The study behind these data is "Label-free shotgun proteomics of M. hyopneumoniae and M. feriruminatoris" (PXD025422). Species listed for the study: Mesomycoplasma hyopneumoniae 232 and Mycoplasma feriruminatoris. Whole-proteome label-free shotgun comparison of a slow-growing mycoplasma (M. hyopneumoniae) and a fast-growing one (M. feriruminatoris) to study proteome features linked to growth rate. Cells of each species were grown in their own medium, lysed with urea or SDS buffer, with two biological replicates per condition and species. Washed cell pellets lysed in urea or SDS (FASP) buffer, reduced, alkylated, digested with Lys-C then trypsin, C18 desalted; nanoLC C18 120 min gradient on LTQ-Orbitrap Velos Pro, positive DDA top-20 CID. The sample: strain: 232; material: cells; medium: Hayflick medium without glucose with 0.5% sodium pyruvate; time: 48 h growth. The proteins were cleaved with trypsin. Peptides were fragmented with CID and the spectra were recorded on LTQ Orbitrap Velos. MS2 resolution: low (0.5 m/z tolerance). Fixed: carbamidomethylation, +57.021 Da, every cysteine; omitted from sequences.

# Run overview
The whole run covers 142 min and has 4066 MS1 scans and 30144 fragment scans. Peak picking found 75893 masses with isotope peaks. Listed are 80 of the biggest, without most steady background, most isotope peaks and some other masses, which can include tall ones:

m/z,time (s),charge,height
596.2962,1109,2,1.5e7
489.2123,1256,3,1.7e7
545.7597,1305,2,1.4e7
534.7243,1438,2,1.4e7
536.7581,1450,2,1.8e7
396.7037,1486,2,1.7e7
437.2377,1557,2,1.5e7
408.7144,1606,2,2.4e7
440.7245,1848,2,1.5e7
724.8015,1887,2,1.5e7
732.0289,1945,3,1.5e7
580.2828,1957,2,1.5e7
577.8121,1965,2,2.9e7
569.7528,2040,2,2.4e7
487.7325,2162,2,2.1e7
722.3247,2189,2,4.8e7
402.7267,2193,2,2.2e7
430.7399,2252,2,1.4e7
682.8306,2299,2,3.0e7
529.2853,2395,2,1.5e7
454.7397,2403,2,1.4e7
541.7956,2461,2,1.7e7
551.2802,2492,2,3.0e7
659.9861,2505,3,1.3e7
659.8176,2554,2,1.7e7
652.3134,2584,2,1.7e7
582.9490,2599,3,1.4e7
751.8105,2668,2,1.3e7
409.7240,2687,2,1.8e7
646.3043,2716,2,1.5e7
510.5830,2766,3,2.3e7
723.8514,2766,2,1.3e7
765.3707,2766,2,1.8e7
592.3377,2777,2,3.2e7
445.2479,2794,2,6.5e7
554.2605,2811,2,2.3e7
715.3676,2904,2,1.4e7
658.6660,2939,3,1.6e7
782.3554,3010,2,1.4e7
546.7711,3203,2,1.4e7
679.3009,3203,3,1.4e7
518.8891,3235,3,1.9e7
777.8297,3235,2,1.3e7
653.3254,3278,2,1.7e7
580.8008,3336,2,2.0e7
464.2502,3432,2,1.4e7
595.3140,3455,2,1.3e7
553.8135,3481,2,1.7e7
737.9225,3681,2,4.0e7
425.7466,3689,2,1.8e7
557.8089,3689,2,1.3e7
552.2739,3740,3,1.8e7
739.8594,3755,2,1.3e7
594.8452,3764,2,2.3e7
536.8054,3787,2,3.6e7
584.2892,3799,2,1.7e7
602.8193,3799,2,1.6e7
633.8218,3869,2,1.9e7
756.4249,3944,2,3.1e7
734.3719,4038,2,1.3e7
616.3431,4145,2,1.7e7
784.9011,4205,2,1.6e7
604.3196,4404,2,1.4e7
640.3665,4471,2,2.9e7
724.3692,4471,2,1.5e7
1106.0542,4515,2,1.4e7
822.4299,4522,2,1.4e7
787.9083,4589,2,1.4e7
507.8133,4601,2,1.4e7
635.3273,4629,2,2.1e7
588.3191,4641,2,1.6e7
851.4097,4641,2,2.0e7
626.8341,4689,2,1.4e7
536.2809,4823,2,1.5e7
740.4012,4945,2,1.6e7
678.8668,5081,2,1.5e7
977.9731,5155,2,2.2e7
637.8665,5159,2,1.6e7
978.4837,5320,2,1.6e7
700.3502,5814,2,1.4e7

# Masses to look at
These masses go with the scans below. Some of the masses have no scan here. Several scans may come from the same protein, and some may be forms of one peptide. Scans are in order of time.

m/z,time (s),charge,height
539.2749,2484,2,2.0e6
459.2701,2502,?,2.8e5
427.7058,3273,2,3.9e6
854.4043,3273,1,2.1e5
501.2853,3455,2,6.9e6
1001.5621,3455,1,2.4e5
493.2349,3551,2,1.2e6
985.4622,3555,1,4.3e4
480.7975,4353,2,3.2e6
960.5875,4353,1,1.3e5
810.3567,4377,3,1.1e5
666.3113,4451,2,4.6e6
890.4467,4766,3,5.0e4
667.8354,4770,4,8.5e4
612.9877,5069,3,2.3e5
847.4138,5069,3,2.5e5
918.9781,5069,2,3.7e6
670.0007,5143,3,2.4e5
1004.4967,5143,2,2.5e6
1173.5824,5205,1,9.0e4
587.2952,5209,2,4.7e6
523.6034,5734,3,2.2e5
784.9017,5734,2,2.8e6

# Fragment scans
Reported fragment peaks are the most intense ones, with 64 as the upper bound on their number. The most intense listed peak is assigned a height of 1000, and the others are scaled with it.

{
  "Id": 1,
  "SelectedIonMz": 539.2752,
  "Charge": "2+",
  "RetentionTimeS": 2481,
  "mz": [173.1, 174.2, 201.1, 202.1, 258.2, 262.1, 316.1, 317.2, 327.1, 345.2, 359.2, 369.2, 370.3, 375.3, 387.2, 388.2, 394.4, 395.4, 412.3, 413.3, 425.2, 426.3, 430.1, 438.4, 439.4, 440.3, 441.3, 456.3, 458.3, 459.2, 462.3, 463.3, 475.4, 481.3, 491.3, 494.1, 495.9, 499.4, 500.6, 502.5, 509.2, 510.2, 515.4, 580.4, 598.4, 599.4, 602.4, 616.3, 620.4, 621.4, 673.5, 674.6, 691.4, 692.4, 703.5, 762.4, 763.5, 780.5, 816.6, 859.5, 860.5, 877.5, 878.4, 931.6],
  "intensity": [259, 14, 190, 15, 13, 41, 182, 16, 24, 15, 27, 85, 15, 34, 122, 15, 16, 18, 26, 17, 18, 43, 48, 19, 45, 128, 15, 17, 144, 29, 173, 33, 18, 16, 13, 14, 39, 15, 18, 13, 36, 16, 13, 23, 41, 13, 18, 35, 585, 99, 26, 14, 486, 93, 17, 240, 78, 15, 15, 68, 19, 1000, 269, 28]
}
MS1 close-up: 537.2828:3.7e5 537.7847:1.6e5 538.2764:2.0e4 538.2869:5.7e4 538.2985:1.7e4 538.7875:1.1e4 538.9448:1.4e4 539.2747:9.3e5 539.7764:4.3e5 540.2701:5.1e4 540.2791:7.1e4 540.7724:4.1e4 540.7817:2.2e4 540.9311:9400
Assignment: SLDAASASLDK, 99%
Explained peaks:
877.5,y9
620.4,y6
691.4,y7
878.4,y9 13C
173.1,a2
762.4,y8
201.1,b2
316.1,b3
462.3,y4
458.3,b5
440.3,b5-H2O
387.2,b4
621.4,y6 13C
692.4,y7 13C
369.2,b4-H2O
763.5,y8 13C
859.5,y9-H2O
439.4,y9++
598.4,b7-H2O
262.1,y2
495.9,y10++
616.3,b7
375.3,y3
463.3,y4 13C
459.2,b5 13C
931.6,b10
359.2,a4
673.5,y7-H2O
441.3,b5-H2O 13C
370.3,b4-H2O 13C
388.2,b4 13C
674.6,y7-H2O 13C
599.4,b7-H2O 13C

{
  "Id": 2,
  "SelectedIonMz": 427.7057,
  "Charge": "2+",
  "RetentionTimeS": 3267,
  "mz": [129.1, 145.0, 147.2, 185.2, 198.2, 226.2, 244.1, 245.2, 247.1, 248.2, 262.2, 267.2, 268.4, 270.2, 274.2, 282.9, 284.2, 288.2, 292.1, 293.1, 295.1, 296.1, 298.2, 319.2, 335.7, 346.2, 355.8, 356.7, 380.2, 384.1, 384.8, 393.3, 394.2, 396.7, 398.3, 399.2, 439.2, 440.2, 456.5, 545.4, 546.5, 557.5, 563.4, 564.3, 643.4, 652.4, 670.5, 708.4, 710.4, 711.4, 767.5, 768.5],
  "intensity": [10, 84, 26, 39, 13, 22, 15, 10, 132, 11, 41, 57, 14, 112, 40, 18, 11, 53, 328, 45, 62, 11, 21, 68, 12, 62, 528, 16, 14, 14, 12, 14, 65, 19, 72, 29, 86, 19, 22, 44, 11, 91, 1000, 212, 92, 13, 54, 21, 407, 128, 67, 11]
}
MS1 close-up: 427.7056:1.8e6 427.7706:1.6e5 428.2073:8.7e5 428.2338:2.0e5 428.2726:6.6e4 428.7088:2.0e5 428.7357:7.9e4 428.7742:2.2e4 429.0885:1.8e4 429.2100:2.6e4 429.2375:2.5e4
Assignment: SGFFPGDK, 99%
Explained peaks:
563.4,y5
355.8,y6++
710.4,y6
292.1,b3
564.3,y5 13C
711.4,y6 13C
439.2,b4
145.0,b2
398.3,y4-H2O
319.2,y3
767.5,y7
545.4,y5-H2O
262.2,y2
274.2,b3-H2O
147.2,y1
708.4,b7
440.2,b4 13C
546.5,y5-H2O 13C
768.5,y7 13C

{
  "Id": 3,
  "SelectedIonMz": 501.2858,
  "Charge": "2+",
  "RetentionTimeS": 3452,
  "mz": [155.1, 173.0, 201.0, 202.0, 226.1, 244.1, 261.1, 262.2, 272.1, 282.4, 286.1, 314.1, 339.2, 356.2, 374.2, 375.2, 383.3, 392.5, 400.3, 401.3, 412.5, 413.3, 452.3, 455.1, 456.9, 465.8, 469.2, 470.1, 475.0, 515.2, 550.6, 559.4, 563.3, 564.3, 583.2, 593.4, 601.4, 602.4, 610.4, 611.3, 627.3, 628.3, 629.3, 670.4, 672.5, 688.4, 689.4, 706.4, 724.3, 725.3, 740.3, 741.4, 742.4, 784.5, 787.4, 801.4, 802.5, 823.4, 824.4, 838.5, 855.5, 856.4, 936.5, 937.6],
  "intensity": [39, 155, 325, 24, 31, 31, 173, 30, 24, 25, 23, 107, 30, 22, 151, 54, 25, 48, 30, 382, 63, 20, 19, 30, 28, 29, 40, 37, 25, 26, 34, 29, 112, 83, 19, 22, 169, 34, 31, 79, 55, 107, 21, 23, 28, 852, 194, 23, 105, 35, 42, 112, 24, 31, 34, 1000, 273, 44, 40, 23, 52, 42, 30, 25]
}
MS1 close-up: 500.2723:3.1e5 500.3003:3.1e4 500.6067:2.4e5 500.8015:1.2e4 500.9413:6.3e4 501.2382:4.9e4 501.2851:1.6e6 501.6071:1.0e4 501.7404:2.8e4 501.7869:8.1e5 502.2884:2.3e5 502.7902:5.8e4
Assignment: AEISNLLNK, 99%
Explained peaks:
801.4,y7
688.4,y6
401.3,y7++ or b4
201.0,b2
802.5,y7 13C
689.4,y6 13C
261.1,y2
601.4,y5
173.0,a2
374.2,y3
741.4,b7
628.3,b6
314.1,b3
724.3,b7-NH3
611.3,b6-NH3
375.2,y3 13C
855.5,b8
725.3,b7-NH3 13C
602.4,y5 13C
784.5,y7-NH3
610.4,b6-H2O
465.8,y8++
515.2,b5
742.4,b7 13C
838.5,b8-NH3
286.1,a3
670.4,y6-H2O
356.2,y3-H2O
629.3,b6 13C

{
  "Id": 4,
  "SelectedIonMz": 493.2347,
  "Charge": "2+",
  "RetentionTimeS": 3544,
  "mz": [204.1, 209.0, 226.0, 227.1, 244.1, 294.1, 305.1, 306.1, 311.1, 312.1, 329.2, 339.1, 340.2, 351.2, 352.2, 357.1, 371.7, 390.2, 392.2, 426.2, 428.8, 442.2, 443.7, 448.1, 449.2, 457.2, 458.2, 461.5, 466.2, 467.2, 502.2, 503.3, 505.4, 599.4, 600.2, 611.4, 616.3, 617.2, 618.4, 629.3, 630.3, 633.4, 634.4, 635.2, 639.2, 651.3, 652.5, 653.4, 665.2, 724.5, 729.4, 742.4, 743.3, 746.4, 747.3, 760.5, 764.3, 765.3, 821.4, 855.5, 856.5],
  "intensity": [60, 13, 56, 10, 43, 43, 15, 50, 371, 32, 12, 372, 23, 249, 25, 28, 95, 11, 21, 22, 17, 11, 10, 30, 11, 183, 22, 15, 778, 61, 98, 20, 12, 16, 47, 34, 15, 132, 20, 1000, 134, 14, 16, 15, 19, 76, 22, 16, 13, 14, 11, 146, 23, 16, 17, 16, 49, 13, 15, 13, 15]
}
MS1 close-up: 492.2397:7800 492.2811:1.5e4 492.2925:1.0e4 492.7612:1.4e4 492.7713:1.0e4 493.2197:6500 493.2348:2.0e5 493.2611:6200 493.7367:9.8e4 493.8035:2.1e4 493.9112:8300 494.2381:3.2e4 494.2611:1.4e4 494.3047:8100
Assignment: ENIYDFGK, 99%
Explained peaks:
629.3,y5
466.2,y4
339.1,b3-H2O
351.2,y3
742.4,y6
630.3,y5 13C
617.2,b5-H2O
502.2,b4-H2O
371.7,y6++
467.2,y4 13C
204.1,y2
226.0,b2-H2O
306.1,y5-H2O++
764.3,b6-H2O
244.1,b2
611.4,y5-H2O
448.1,y4-H2O
357.1,b3
352.2,y3 13C
743.3,y6 13C
618.4,b5-H2O 13C
503.3,b4-H2O 13C

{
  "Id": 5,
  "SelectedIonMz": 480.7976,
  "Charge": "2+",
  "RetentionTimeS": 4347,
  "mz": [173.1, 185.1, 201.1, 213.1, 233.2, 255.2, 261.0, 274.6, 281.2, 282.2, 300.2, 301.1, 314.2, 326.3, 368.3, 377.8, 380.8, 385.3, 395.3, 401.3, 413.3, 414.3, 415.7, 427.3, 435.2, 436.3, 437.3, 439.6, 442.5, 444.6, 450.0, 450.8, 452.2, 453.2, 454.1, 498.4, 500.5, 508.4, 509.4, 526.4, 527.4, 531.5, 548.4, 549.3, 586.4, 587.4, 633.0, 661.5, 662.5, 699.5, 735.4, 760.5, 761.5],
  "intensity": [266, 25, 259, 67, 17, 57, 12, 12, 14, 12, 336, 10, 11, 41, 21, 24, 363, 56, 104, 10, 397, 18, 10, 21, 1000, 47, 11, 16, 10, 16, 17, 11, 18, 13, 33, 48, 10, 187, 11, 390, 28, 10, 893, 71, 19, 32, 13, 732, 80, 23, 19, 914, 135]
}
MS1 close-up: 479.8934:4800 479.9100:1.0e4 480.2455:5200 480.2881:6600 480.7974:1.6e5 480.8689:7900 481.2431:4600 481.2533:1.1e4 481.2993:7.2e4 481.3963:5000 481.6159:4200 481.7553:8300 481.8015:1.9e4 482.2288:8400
Assignment: SIVLIPYR, 99%
Explained peaks:
435.2,y3
760.5,y6
548.4,y4
661.5,y5
413.3,b4
526.4,b5
380.8,y6++
300.2,b3
173.1,a2
201.1,b2
508.4,b5-H2O
761.5,y6 13C
395.3,b4-H2O
662.5,y5 13C
549.3,y4 13C
385.3,a4
498.4,a5
436.3,y3 13C
527.4,b5 13C
414.3,b4 13C
509.4,b5-H2O 13C

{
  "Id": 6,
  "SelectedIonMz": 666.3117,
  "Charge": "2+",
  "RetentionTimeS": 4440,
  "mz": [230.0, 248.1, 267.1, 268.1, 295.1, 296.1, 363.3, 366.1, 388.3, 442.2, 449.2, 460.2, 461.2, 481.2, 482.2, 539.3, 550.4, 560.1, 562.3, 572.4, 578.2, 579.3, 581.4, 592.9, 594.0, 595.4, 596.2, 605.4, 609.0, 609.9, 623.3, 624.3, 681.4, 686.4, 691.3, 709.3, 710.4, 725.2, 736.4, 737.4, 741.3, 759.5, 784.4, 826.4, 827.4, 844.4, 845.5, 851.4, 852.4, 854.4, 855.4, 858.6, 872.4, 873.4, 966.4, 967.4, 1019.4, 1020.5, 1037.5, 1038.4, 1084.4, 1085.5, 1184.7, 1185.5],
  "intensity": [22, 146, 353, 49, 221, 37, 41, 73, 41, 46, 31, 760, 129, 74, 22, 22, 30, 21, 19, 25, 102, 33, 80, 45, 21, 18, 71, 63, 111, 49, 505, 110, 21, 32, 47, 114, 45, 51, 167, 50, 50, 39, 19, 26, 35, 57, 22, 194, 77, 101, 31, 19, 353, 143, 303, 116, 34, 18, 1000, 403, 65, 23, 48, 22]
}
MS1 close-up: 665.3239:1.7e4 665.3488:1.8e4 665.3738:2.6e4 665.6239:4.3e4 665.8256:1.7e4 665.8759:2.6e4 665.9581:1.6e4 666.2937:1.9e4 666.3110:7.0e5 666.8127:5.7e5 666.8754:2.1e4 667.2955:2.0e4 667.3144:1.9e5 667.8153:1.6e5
Assignment: FFADDLYPDTK, 99%
Explained peaks:
1037.5,y9
460.2,y4
623.3,y5
1038.4,y9 13C
267.1,a2
872.4,b7
966.4,y8
295.1,b2
851.4,y7
736.4,y6
248.1,y2
873.4,b7 13C
461.2,y4 13C
967.4,y8 13C
709.3,b6
624.3,y5 13C
578.2,b5-H2O
854.4,b7-H2O
852.4,y7 13C
481.2,b4
366.1,b3
596.2,b5
1084.4,b9
844.4,a7
737.4,y6 13C
691.3,b6-H2O
442.2,y4-H2O
592.9,y10++
710.4,b6 13C
363.3,y3
1019.4,y9-H2O
579.3,b5-H2O 13C
855.4,b7-H2O 13C
1085.5,b9 13C
482.2,b4 13C
1185.5,b10
230.0,y2-H2O
681.4,a6

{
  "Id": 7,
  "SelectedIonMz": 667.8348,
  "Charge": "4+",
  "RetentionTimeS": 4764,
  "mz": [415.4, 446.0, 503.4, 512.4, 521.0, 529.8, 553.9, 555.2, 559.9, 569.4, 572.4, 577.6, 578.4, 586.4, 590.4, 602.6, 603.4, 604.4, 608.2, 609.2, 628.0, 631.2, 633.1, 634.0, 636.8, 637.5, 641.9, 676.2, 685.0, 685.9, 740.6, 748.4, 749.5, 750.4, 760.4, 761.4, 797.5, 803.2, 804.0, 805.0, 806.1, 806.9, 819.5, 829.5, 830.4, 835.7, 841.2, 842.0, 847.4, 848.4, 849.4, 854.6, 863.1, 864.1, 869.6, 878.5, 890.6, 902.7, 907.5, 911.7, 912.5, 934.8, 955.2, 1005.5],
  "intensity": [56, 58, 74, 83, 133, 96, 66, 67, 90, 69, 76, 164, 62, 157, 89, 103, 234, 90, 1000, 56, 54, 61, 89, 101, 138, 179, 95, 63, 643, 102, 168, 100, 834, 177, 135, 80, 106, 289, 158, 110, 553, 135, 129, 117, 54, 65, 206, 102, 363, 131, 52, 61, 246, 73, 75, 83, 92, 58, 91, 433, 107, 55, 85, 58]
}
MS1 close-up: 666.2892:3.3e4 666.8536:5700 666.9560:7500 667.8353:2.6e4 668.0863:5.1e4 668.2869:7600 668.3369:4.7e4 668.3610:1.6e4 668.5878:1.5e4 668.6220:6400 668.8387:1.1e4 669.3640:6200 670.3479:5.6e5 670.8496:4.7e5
Assignment: FNDRLNSPNLEYSLDAASASLDKK, 99%
Explained peaks:
608.2,y17+++
749.5,y14++
685.0,y13++
806.1,y15++
911.7,y17++
847.4,b7
863.1,y16++
603.4,y12++
586.4,b10++
760.4,b6
848.4,b7 13C
819.5,y8
829.5,b7-H2O
748.4,y7
529.8,b9++
890.6,y9
559.9,y11++
590.4,y5
955.2,y18++
761.4,b6 13C
572.4,y5-H2O
503.4,y4
446.0,y9++
1005.5,y10

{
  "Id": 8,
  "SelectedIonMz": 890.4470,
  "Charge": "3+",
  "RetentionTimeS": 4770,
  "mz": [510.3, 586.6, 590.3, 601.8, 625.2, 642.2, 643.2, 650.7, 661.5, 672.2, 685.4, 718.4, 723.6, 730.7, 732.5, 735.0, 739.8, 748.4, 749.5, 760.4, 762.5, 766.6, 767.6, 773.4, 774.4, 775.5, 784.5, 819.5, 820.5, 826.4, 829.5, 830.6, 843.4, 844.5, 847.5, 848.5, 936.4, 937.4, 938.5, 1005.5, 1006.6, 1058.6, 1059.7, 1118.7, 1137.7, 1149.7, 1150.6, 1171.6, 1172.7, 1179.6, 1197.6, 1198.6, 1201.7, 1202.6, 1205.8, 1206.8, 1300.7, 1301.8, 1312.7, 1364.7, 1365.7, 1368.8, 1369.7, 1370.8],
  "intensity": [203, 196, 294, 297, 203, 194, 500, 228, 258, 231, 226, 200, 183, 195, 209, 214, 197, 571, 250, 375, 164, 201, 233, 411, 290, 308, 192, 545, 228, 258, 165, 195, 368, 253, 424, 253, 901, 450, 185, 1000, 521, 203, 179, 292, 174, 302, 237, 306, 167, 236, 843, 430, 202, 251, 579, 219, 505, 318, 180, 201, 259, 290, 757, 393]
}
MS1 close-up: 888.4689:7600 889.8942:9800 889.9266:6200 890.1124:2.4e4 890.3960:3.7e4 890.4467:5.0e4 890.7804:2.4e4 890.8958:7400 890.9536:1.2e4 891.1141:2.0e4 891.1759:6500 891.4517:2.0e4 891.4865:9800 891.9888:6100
Assignment: FNDRLNSPNLEYSLDAASASLDKK isolated at M+1, 99%
Explained peaks:
1005.5,y10
1197.6,b22++
1205.8,y12
748.4,y7
819.5,y8
1006.6,y10 13C
1300.7,b11
847.5,b7
760.4,b6
1301.8,b11 13C
1171.6,b10
590.3,y5
1118.7,y11
1368.8,y13
661.5,y6
848.5,b7 13C
820.5,y8 13C
1206.8,y12 13C
732.5,b12++ or a6
1058.6,b9
586.6,b10++
1172.7,b10 13C
829.5,b7-H2O

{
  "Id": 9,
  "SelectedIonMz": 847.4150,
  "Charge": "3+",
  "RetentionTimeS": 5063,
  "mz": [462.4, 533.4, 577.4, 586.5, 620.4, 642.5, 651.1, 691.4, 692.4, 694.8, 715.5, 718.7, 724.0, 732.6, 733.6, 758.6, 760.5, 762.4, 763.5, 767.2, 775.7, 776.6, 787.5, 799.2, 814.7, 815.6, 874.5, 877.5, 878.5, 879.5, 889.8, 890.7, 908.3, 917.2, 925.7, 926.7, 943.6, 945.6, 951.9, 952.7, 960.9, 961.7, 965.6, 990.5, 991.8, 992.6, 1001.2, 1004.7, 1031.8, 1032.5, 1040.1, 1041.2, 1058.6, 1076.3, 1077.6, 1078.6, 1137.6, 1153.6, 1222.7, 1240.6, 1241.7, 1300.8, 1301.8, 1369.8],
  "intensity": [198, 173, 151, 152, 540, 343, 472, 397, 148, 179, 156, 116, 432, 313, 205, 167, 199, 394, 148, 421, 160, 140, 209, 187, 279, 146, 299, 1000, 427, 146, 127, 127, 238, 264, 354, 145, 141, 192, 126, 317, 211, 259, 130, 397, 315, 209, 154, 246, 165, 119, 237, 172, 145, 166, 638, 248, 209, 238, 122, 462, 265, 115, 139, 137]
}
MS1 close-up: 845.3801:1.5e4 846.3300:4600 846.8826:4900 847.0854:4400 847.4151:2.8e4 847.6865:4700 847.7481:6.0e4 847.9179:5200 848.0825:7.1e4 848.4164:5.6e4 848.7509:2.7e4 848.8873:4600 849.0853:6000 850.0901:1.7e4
Relative to scan 7, this peptide measures about 128.09 Da lighter. The peaks in common include that scan's b10++. Moved by the same mass: that scan's y5 to 462.4 (y4 here), y7 to 620.4 (y6 here), y8 to 691.4 (y7 here), y9 to 762.4 (y8 here), y10 to 877.5 (y9 here).
Assignment: FNDRLNSPNLEYSLDAASASLDK, 99%
Explained peaks:
877.5,y9
1077.6,y11
620.4,y6
651.1,b11++
1240.6,y12
878.5,y9 13C
990.5,y10
691.4,y7
762.4,y8
925.7,b16++
732.6,b12++
1241.7,y12 13C
1078.6,y11 13C
1004.7,y19++ or b18++
1040.1,b19++
760.5,b6 or y21+++
462.4,y4
799.2,y15++
533.4,y5
586.5,b10++
692.4,y7 13C
763.5,y8 13C
1058.6,b9
1369.8,y13
1300.8,b11

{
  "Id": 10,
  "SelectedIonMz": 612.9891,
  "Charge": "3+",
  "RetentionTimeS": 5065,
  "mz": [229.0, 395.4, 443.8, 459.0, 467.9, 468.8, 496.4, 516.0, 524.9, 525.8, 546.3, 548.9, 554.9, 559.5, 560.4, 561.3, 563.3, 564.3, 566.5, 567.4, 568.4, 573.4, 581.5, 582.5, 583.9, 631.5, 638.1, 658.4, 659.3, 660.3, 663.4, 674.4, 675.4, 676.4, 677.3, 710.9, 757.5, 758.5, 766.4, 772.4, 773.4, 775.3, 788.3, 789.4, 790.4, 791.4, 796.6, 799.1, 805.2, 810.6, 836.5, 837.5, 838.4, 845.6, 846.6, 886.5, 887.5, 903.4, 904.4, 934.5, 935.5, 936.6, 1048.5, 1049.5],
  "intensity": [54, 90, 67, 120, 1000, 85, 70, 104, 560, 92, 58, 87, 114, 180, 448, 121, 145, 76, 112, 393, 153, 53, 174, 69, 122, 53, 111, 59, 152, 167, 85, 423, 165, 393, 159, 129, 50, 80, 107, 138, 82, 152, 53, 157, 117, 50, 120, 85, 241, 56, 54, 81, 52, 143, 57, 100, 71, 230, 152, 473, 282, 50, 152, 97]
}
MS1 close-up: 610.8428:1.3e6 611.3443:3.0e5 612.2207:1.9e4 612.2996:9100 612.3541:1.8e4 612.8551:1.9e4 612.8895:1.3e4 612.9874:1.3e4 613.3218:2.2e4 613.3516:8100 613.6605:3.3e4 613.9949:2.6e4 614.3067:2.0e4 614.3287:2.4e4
Assignment: LDYGNILNPYNTQLAK, 99%
Explained peaks:
467.9,y8++
524.9,y9++
934.5,y8
560.4,y5
674.4,y6
676.4,b6
935.5,y8 13C
805.2,y14++
903.4,b8
581.5,y10++
675.4,y6 13C
677.3,b6 13C
789.4,b7
659.3,b6-NH3
904.4,b8 13C
1048.5,y9
563.3,b5
772.4,b7-NH3
561.3,y5 13C
638.1,y11++
886.5,b8-NH3
1049.5,y9 13C
773.4,b7-NH3 13C
837.5,y7
887.5,b8-NH3 13C
658.4,b6-H2O
546.3,b5-NH3
810.6,b14++
229.0,b2
838.4,y7 13C

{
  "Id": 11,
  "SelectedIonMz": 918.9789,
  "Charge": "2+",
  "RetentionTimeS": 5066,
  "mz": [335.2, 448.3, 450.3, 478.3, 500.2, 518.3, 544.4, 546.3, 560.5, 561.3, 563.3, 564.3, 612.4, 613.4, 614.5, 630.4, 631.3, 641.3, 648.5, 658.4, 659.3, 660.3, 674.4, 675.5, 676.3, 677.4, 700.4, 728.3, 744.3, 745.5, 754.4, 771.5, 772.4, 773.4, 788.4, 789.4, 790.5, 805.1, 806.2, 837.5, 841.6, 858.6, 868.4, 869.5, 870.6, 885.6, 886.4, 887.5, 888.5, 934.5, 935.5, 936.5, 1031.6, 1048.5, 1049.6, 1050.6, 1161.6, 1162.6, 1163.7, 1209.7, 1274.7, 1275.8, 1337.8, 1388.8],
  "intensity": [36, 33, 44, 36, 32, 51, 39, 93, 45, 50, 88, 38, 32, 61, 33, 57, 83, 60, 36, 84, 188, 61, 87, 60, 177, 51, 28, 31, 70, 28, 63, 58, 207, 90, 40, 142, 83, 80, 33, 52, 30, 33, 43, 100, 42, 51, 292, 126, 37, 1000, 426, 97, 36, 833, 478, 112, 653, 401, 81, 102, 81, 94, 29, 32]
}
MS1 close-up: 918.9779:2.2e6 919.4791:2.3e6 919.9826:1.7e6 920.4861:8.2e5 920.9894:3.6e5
The same neutral mass as scan 10, in a different charge state and at about the same time. The peaks in common include that scan's b6, b7, y5, y6, y7, y8, y9 and y14++.
Assignment: LDYGNILNPYNTQLAK, 99%
Explained peaks:
934.5,y8
1048.5,y9
1161.6,y10
1049.6,y9 13C
935.5,y8 13C
1162.6,y10 13C
886.4,b8-NH3
772.4,b7-NH3
659.3,b6-NH3
676.3,b6
789.4,b7
887.5,b8-NH3 13C
546.3,b5-NH3
773.4,b7-NH3 13C
563.3,b5
674.4,y6
658.4,b6-H2O
790.5,b7 13C
1274.7,y11
805.1,y14++
660.3,b6-NH3 13C
771.5,b7-H2O
837.5,y7
677.4,b6 13C
885.6,b8-H2O
560.5,y5
564.3,b5 13C
1031.6,y9-NH3
1388.8,y12

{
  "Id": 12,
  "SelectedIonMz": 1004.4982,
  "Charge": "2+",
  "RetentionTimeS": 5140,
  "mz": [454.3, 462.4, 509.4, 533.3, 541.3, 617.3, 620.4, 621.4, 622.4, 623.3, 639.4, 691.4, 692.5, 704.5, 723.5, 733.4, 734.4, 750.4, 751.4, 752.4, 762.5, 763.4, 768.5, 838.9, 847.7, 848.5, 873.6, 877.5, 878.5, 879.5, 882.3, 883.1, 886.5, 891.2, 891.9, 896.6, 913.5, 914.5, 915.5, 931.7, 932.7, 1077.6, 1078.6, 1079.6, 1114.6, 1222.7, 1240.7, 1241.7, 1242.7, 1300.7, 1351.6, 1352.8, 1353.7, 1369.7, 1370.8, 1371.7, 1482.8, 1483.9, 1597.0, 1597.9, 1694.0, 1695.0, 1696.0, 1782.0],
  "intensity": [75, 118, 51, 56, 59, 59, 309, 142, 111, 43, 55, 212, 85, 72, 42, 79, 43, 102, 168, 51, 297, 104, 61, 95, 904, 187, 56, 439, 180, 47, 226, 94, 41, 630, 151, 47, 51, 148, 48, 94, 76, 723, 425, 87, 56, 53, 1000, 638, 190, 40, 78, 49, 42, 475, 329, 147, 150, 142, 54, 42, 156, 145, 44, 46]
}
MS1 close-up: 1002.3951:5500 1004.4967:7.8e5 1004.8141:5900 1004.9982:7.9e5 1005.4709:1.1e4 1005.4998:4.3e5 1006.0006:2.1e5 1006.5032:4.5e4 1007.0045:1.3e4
Relative to scan 9, this peptide measures about 532.24 Da lighter. The peaks in common include scan 9's y5, y6, y7, y8, y9, y11, y12 and y13. Moved by the same mass: that scan's b11 to 768.5 (b7 here).
Assignment: LNSPNLEYSLDAASASLDK, 99%
Explained peaks:
1240.7,y12
847.7,y16++
1077.6,y11
1241.7,y12 13C
891.2,y17++
1369.7,y13
877.5,y9
1078.6,y11 13C
1370.8,y13 13C
620.4,y6
762.5,y8
691.4,y7
878.5,y9 13C
751.4,b7-NH3
1694.0,y16
1482.8,y14
914.5,b8-NH3
1695.0,y16 13C
1483.9,y14 13C
462.4,y4
763.4,y8 13C
750.4,b7-H2O
931.7,b8
692.5,y7 13C
1351.6,y13-H2O
768.5,b7
533.3,y5
1114.6,b10-NH3
639.4,b6
1222.7,y12-H2O
913.5,b8-H2O
752.4,b7-NH3 13C
509.4,b5-NH3
915.5,b8-NH3 13C
1300.7,b12-NH3

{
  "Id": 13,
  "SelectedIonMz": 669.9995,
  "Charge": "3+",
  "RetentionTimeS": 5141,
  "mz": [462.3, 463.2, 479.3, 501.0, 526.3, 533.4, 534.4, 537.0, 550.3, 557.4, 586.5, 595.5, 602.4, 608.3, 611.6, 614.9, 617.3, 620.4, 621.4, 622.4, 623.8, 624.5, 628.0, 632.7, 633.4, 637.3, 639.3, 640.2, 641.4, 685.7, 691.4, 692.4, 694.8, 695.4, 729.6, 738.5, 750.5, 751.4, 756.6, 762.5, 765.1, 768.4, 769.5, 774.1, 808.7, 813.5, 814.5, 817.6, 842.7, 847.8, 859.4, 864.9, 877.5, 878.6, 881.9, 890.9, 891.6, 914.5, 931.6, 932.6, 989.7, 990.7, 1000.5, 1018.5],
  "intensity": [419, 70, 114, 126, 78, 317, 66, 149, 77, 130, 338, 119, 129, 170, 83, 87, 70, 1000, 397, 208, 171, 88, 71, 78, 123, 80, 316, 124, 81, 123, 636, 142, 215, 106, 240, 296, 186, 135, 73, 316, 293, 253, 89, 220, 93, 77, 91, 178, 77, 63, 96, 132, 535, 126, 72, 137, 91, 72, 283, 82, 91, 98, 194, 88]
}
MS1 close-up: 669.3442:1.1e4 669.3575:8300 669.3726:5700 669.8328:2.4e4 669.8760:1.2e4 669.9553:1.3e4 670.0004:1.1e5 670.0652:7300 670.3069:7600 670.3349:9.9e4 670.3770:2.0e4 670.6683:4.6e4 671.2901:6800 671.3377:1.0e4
The same neutral mass as scan 12, in a different charge state and at about the same time. The peaks in common include that scan's b7, y4, y5, y6, y7, y8, y9 and y17++.
Assignment: LNSPNLEYSLDAASASLDK, 99%
Explained peaks:
620.4,y6
691.4,y7
877.5,y9
462.3,y4
621.4,y6 13C
533.4,y5
639.3,b6
762.5,y8
738.5,b14++
765.1,b15-H2O++
931.6,b8 or b18++
768.4,b7
729.6,b14-H2O++
774.1,b15++
694.8,b13++
1000.5,b9-H2O
817.6,b16++
623.8,b11++
692.4,y7 13C
890.9,y17++
501.0,b9-H2O++
878.6,y9 13C
640.2,b6 13C
685.7,y13++
769.5,b7 13C
1018.5,b9
526.3,b5
914.5,b8-NH3
463.2,y4 13C
534.4,y5 13C

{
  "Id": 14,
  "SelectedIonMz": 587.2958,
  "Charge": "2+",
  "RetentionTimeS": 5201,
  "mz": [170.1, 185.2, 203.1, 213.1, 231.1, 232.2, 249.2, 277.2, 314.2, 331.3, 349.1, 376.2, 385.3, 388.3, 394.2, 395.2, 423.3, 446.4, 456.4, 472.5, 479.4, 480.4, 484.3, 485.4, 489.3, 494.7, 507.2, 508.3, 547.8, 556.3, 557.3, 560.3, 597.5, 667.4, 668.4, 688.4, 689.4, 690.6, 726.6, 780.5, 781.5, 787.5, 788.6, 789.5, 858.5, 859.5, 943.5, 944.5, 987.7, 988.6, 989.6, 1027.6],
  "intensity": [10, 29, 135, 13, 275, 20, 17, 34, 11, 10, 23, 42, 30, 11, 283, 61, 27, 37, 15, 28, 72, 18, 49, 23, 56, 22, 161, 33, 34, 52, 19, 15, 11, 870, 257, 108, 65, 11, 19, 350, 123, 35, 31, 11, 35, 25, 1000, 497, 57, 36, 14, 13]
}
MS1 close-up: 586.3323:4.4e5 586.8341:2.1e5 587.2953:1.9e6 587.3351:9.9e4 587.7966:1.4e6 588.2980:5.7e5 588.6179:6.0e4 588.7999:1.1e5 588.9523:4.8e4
Assignment: TEYLPFFEK, 99%
Explained peaks:
943.5,y7
667.4,y5
944.5,y7 13C
780.5,y6
394.2,b3
231.1,b2
668.4,y5 13C
507.2,b4
203.1,a2
781.5,y6 13C
395.2,b3 13C
489.3,b4-H2O
376.2,b3-H2O
508.3,b4 13C
472.5,y7++
423.3,y3
213.1,b2-H2O

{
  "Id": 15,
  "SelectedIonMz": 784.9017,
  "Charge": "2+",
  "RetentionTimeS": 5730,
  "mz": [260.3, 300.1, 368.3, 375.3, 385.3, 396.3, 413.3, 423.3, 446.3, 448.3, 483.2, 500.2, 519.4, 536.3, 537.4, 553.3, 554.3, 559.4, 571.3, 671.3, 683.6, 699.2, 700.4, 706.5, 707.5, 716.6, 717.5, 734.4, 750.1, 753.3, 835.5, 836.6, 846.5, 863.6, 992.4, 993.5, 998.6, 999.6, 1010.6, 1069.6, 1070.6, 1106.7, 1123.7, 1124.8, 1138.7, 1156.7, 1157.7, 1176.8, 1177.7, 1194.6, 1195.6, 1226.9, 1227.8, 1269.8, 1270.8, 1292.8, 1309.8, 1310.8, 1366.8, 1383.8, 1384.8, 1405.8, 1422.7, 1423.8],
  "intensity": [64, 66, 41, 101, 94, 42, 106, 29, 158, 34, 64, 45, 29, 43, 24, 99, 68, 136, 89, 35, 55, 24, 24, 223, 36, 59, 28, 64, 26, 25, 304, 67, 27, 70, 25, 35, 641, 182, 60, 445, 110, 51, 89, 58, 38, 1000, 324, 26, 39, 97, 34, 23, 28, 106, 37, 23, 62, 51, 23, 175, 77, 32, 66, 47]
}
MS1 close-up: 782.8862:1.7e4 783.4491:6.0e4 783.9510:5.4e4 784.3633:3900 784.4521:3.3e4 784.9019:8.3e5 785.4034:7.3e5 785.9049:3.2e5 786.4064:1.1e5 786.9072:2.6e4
Assignment: GQNLSAYEFLADIK, 99%
Explained peaks:
1156.7,y10
998.6,y8
1069.6,y9
1157.7,y10 13C
835.5,y7
706.5,y6
999.6,y8 13C
1383.8,y12
446.3,y4
559.4,y5
1070.6,y9 13C
413.3,b4
1269.8,y11
375.3,y3
553.3,b6-H2O
1194.6,b11
385.3,a4
1123.7,b10
571.3,b6
1384.8,y12 13C
863.6,b8
836.6,y7 13C
300.1,b3
1422.7,b13
260.3,y2
483.2,b5-NH3
734.4,b7
1309.8,b12
1010.6,b9
1124.8,b10 13C
1106.7,b10-NH3
1310.8,b12 13C
1423.8,b13 13C
500.2,b5
396.3,b4-NH3
1177.7,b11-NH3
1138.7,y10-H2O
1270.8,y11 13C
707.5,y6 13C
993.5,b9-NH3
1195.6,b11 13C
1405.8,b13-NH3
846.5,b8-NH3
1176.8,b11-H2O
992.4,b9-H2O
1292.8,b12-NH3
1366.8,y12-NH3

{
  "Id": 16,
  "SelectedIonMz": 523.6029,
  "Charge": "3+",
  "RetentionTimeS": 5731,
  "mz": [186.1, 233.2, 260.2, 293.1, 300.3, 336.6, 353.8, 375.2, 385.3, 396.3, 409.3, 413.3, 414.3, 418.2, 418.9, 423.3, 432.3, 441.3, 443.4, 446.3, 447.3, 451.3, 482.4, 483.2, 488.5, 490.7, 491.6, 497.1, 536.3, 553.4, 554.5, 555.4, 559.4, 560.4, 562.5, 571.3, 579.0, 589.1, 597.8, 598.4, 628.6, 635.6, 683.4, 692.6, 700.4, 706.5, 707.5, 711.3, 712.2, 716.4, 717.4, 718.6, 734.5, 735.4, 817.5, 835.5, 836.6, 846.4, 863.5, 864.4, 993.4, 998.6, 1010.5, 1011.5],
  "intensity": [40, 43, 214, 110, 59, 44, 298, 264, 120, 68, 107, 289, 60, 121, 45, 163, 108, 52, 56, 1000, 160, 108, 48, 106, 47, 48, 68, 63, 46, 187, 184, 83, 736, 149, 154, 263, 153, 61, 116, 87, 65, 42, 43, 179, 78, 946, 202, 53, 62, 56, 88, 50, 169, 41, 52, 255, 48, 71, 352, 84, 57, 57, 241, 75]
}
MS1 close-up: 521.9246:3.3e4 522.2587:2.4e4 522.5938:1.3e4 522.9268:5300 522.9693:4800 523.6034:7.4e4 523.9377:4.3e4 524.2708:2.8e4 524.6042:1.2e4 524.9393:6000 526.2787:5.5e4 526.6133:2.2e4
Same neutral mass as scan 15, at another charge and at about the same time. Recurring here: scan 15's b9, y2, y3, y4, y5, y6, y7 and y8.
Assignment: GQNLSAYEFLADIK, 99%
Explained peaks:
446.3,y4
706.5,y6
559.4,y5
863.5,b8
353.8,y6++
413.3,b4
375.2,y3
571.3,b6
835.5,y7
1010.5,b9
260.2,y2
707.5,y6 13C
553.4,b10-H2O++ or b6-H2O
692.6,y12++
734.5,b7
423.3,b8-H2O++
447.3,y4 13C
562.5,b10++
579.0,y10++
560.4,y5 13C
418.2,y7++
385.3,a4
597.8,b11++
432.3,b8++
409.3,y7-H2O++
483.2,b5-NH3
864.4,b8 13C
1011.5,b9 13C
846.4,b8-NH3
396.3,b4-NH3
414.3,b4 13C
300.3,b3
998.6,y8
716.4,b7-H2O
817.5,y7-H2O
482.4,b5-H2O
836.6,y7 13C
683.4,y12-H2O++
635.6,y11++
735.4,b7 13C
186.1,b2

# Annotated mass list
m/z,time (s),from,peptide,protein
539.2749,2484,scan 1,SLDAASASLDK,P97
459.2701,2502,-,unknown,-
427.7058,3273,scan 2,SGFFPGDK,P97
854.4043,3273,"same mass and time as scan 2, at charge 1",SGFFPGDK,P97
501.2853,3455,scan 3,AEISNLLNK,P97
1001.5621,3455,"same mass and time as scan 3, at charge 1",AEISNLLNK,P97
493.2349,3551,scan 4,ENIYDFGK,P97
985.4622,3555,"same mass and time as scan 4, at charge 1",ENIYDFGK,P97
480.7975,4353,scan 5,SIVLIPYR,P97
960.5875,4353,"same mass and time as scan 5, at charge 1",SIVLIPYR,P97
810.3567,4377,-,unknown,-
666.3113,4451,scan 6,FFADDLYPDTK,P97
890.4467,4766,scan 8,FNDRLNSPNLEYSLDAASASLDKK isolated at M+1,P97
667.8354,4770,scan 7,FNDRLNSPNLEYSLDAASASLDKK,P97
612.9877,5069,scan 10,LDYGNILNPYNTQLAK,P97
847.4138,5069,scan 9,FNDRLNSPNLEYSLDAASASLDK,P97
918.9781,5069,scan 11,LDYGNILNPYNTQLAK,P97
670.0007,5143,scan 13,LNSPNLEYSLDAASASLDK,P97
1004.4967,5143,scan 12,LNSPNLEYSLDAASASLDK,P97
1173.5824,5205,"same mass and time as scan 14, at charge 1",TEYLPFFEK,P97
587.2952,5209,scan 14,TEYLPFFEK,P97
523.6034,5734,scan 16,GQNLSAYEFLADIK,P97
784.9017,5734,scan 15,GQNLSAYEFLADIK,P97

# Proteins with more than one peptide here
- Scans 1, 2, 3, 4, 5, 6, 7, 8, 9, 10, 11, 12, 13, 14, 15 and 16: 12 peptides of Protein p97 cilium adhesin (P97, Q601L9, Mesomycoplasma hyopneumoniae). These scans cover residues 345-366, 373-381, 383-390, 395-418, 421-428, 435-445, 478-486 and 494-509 of its 1108 residues.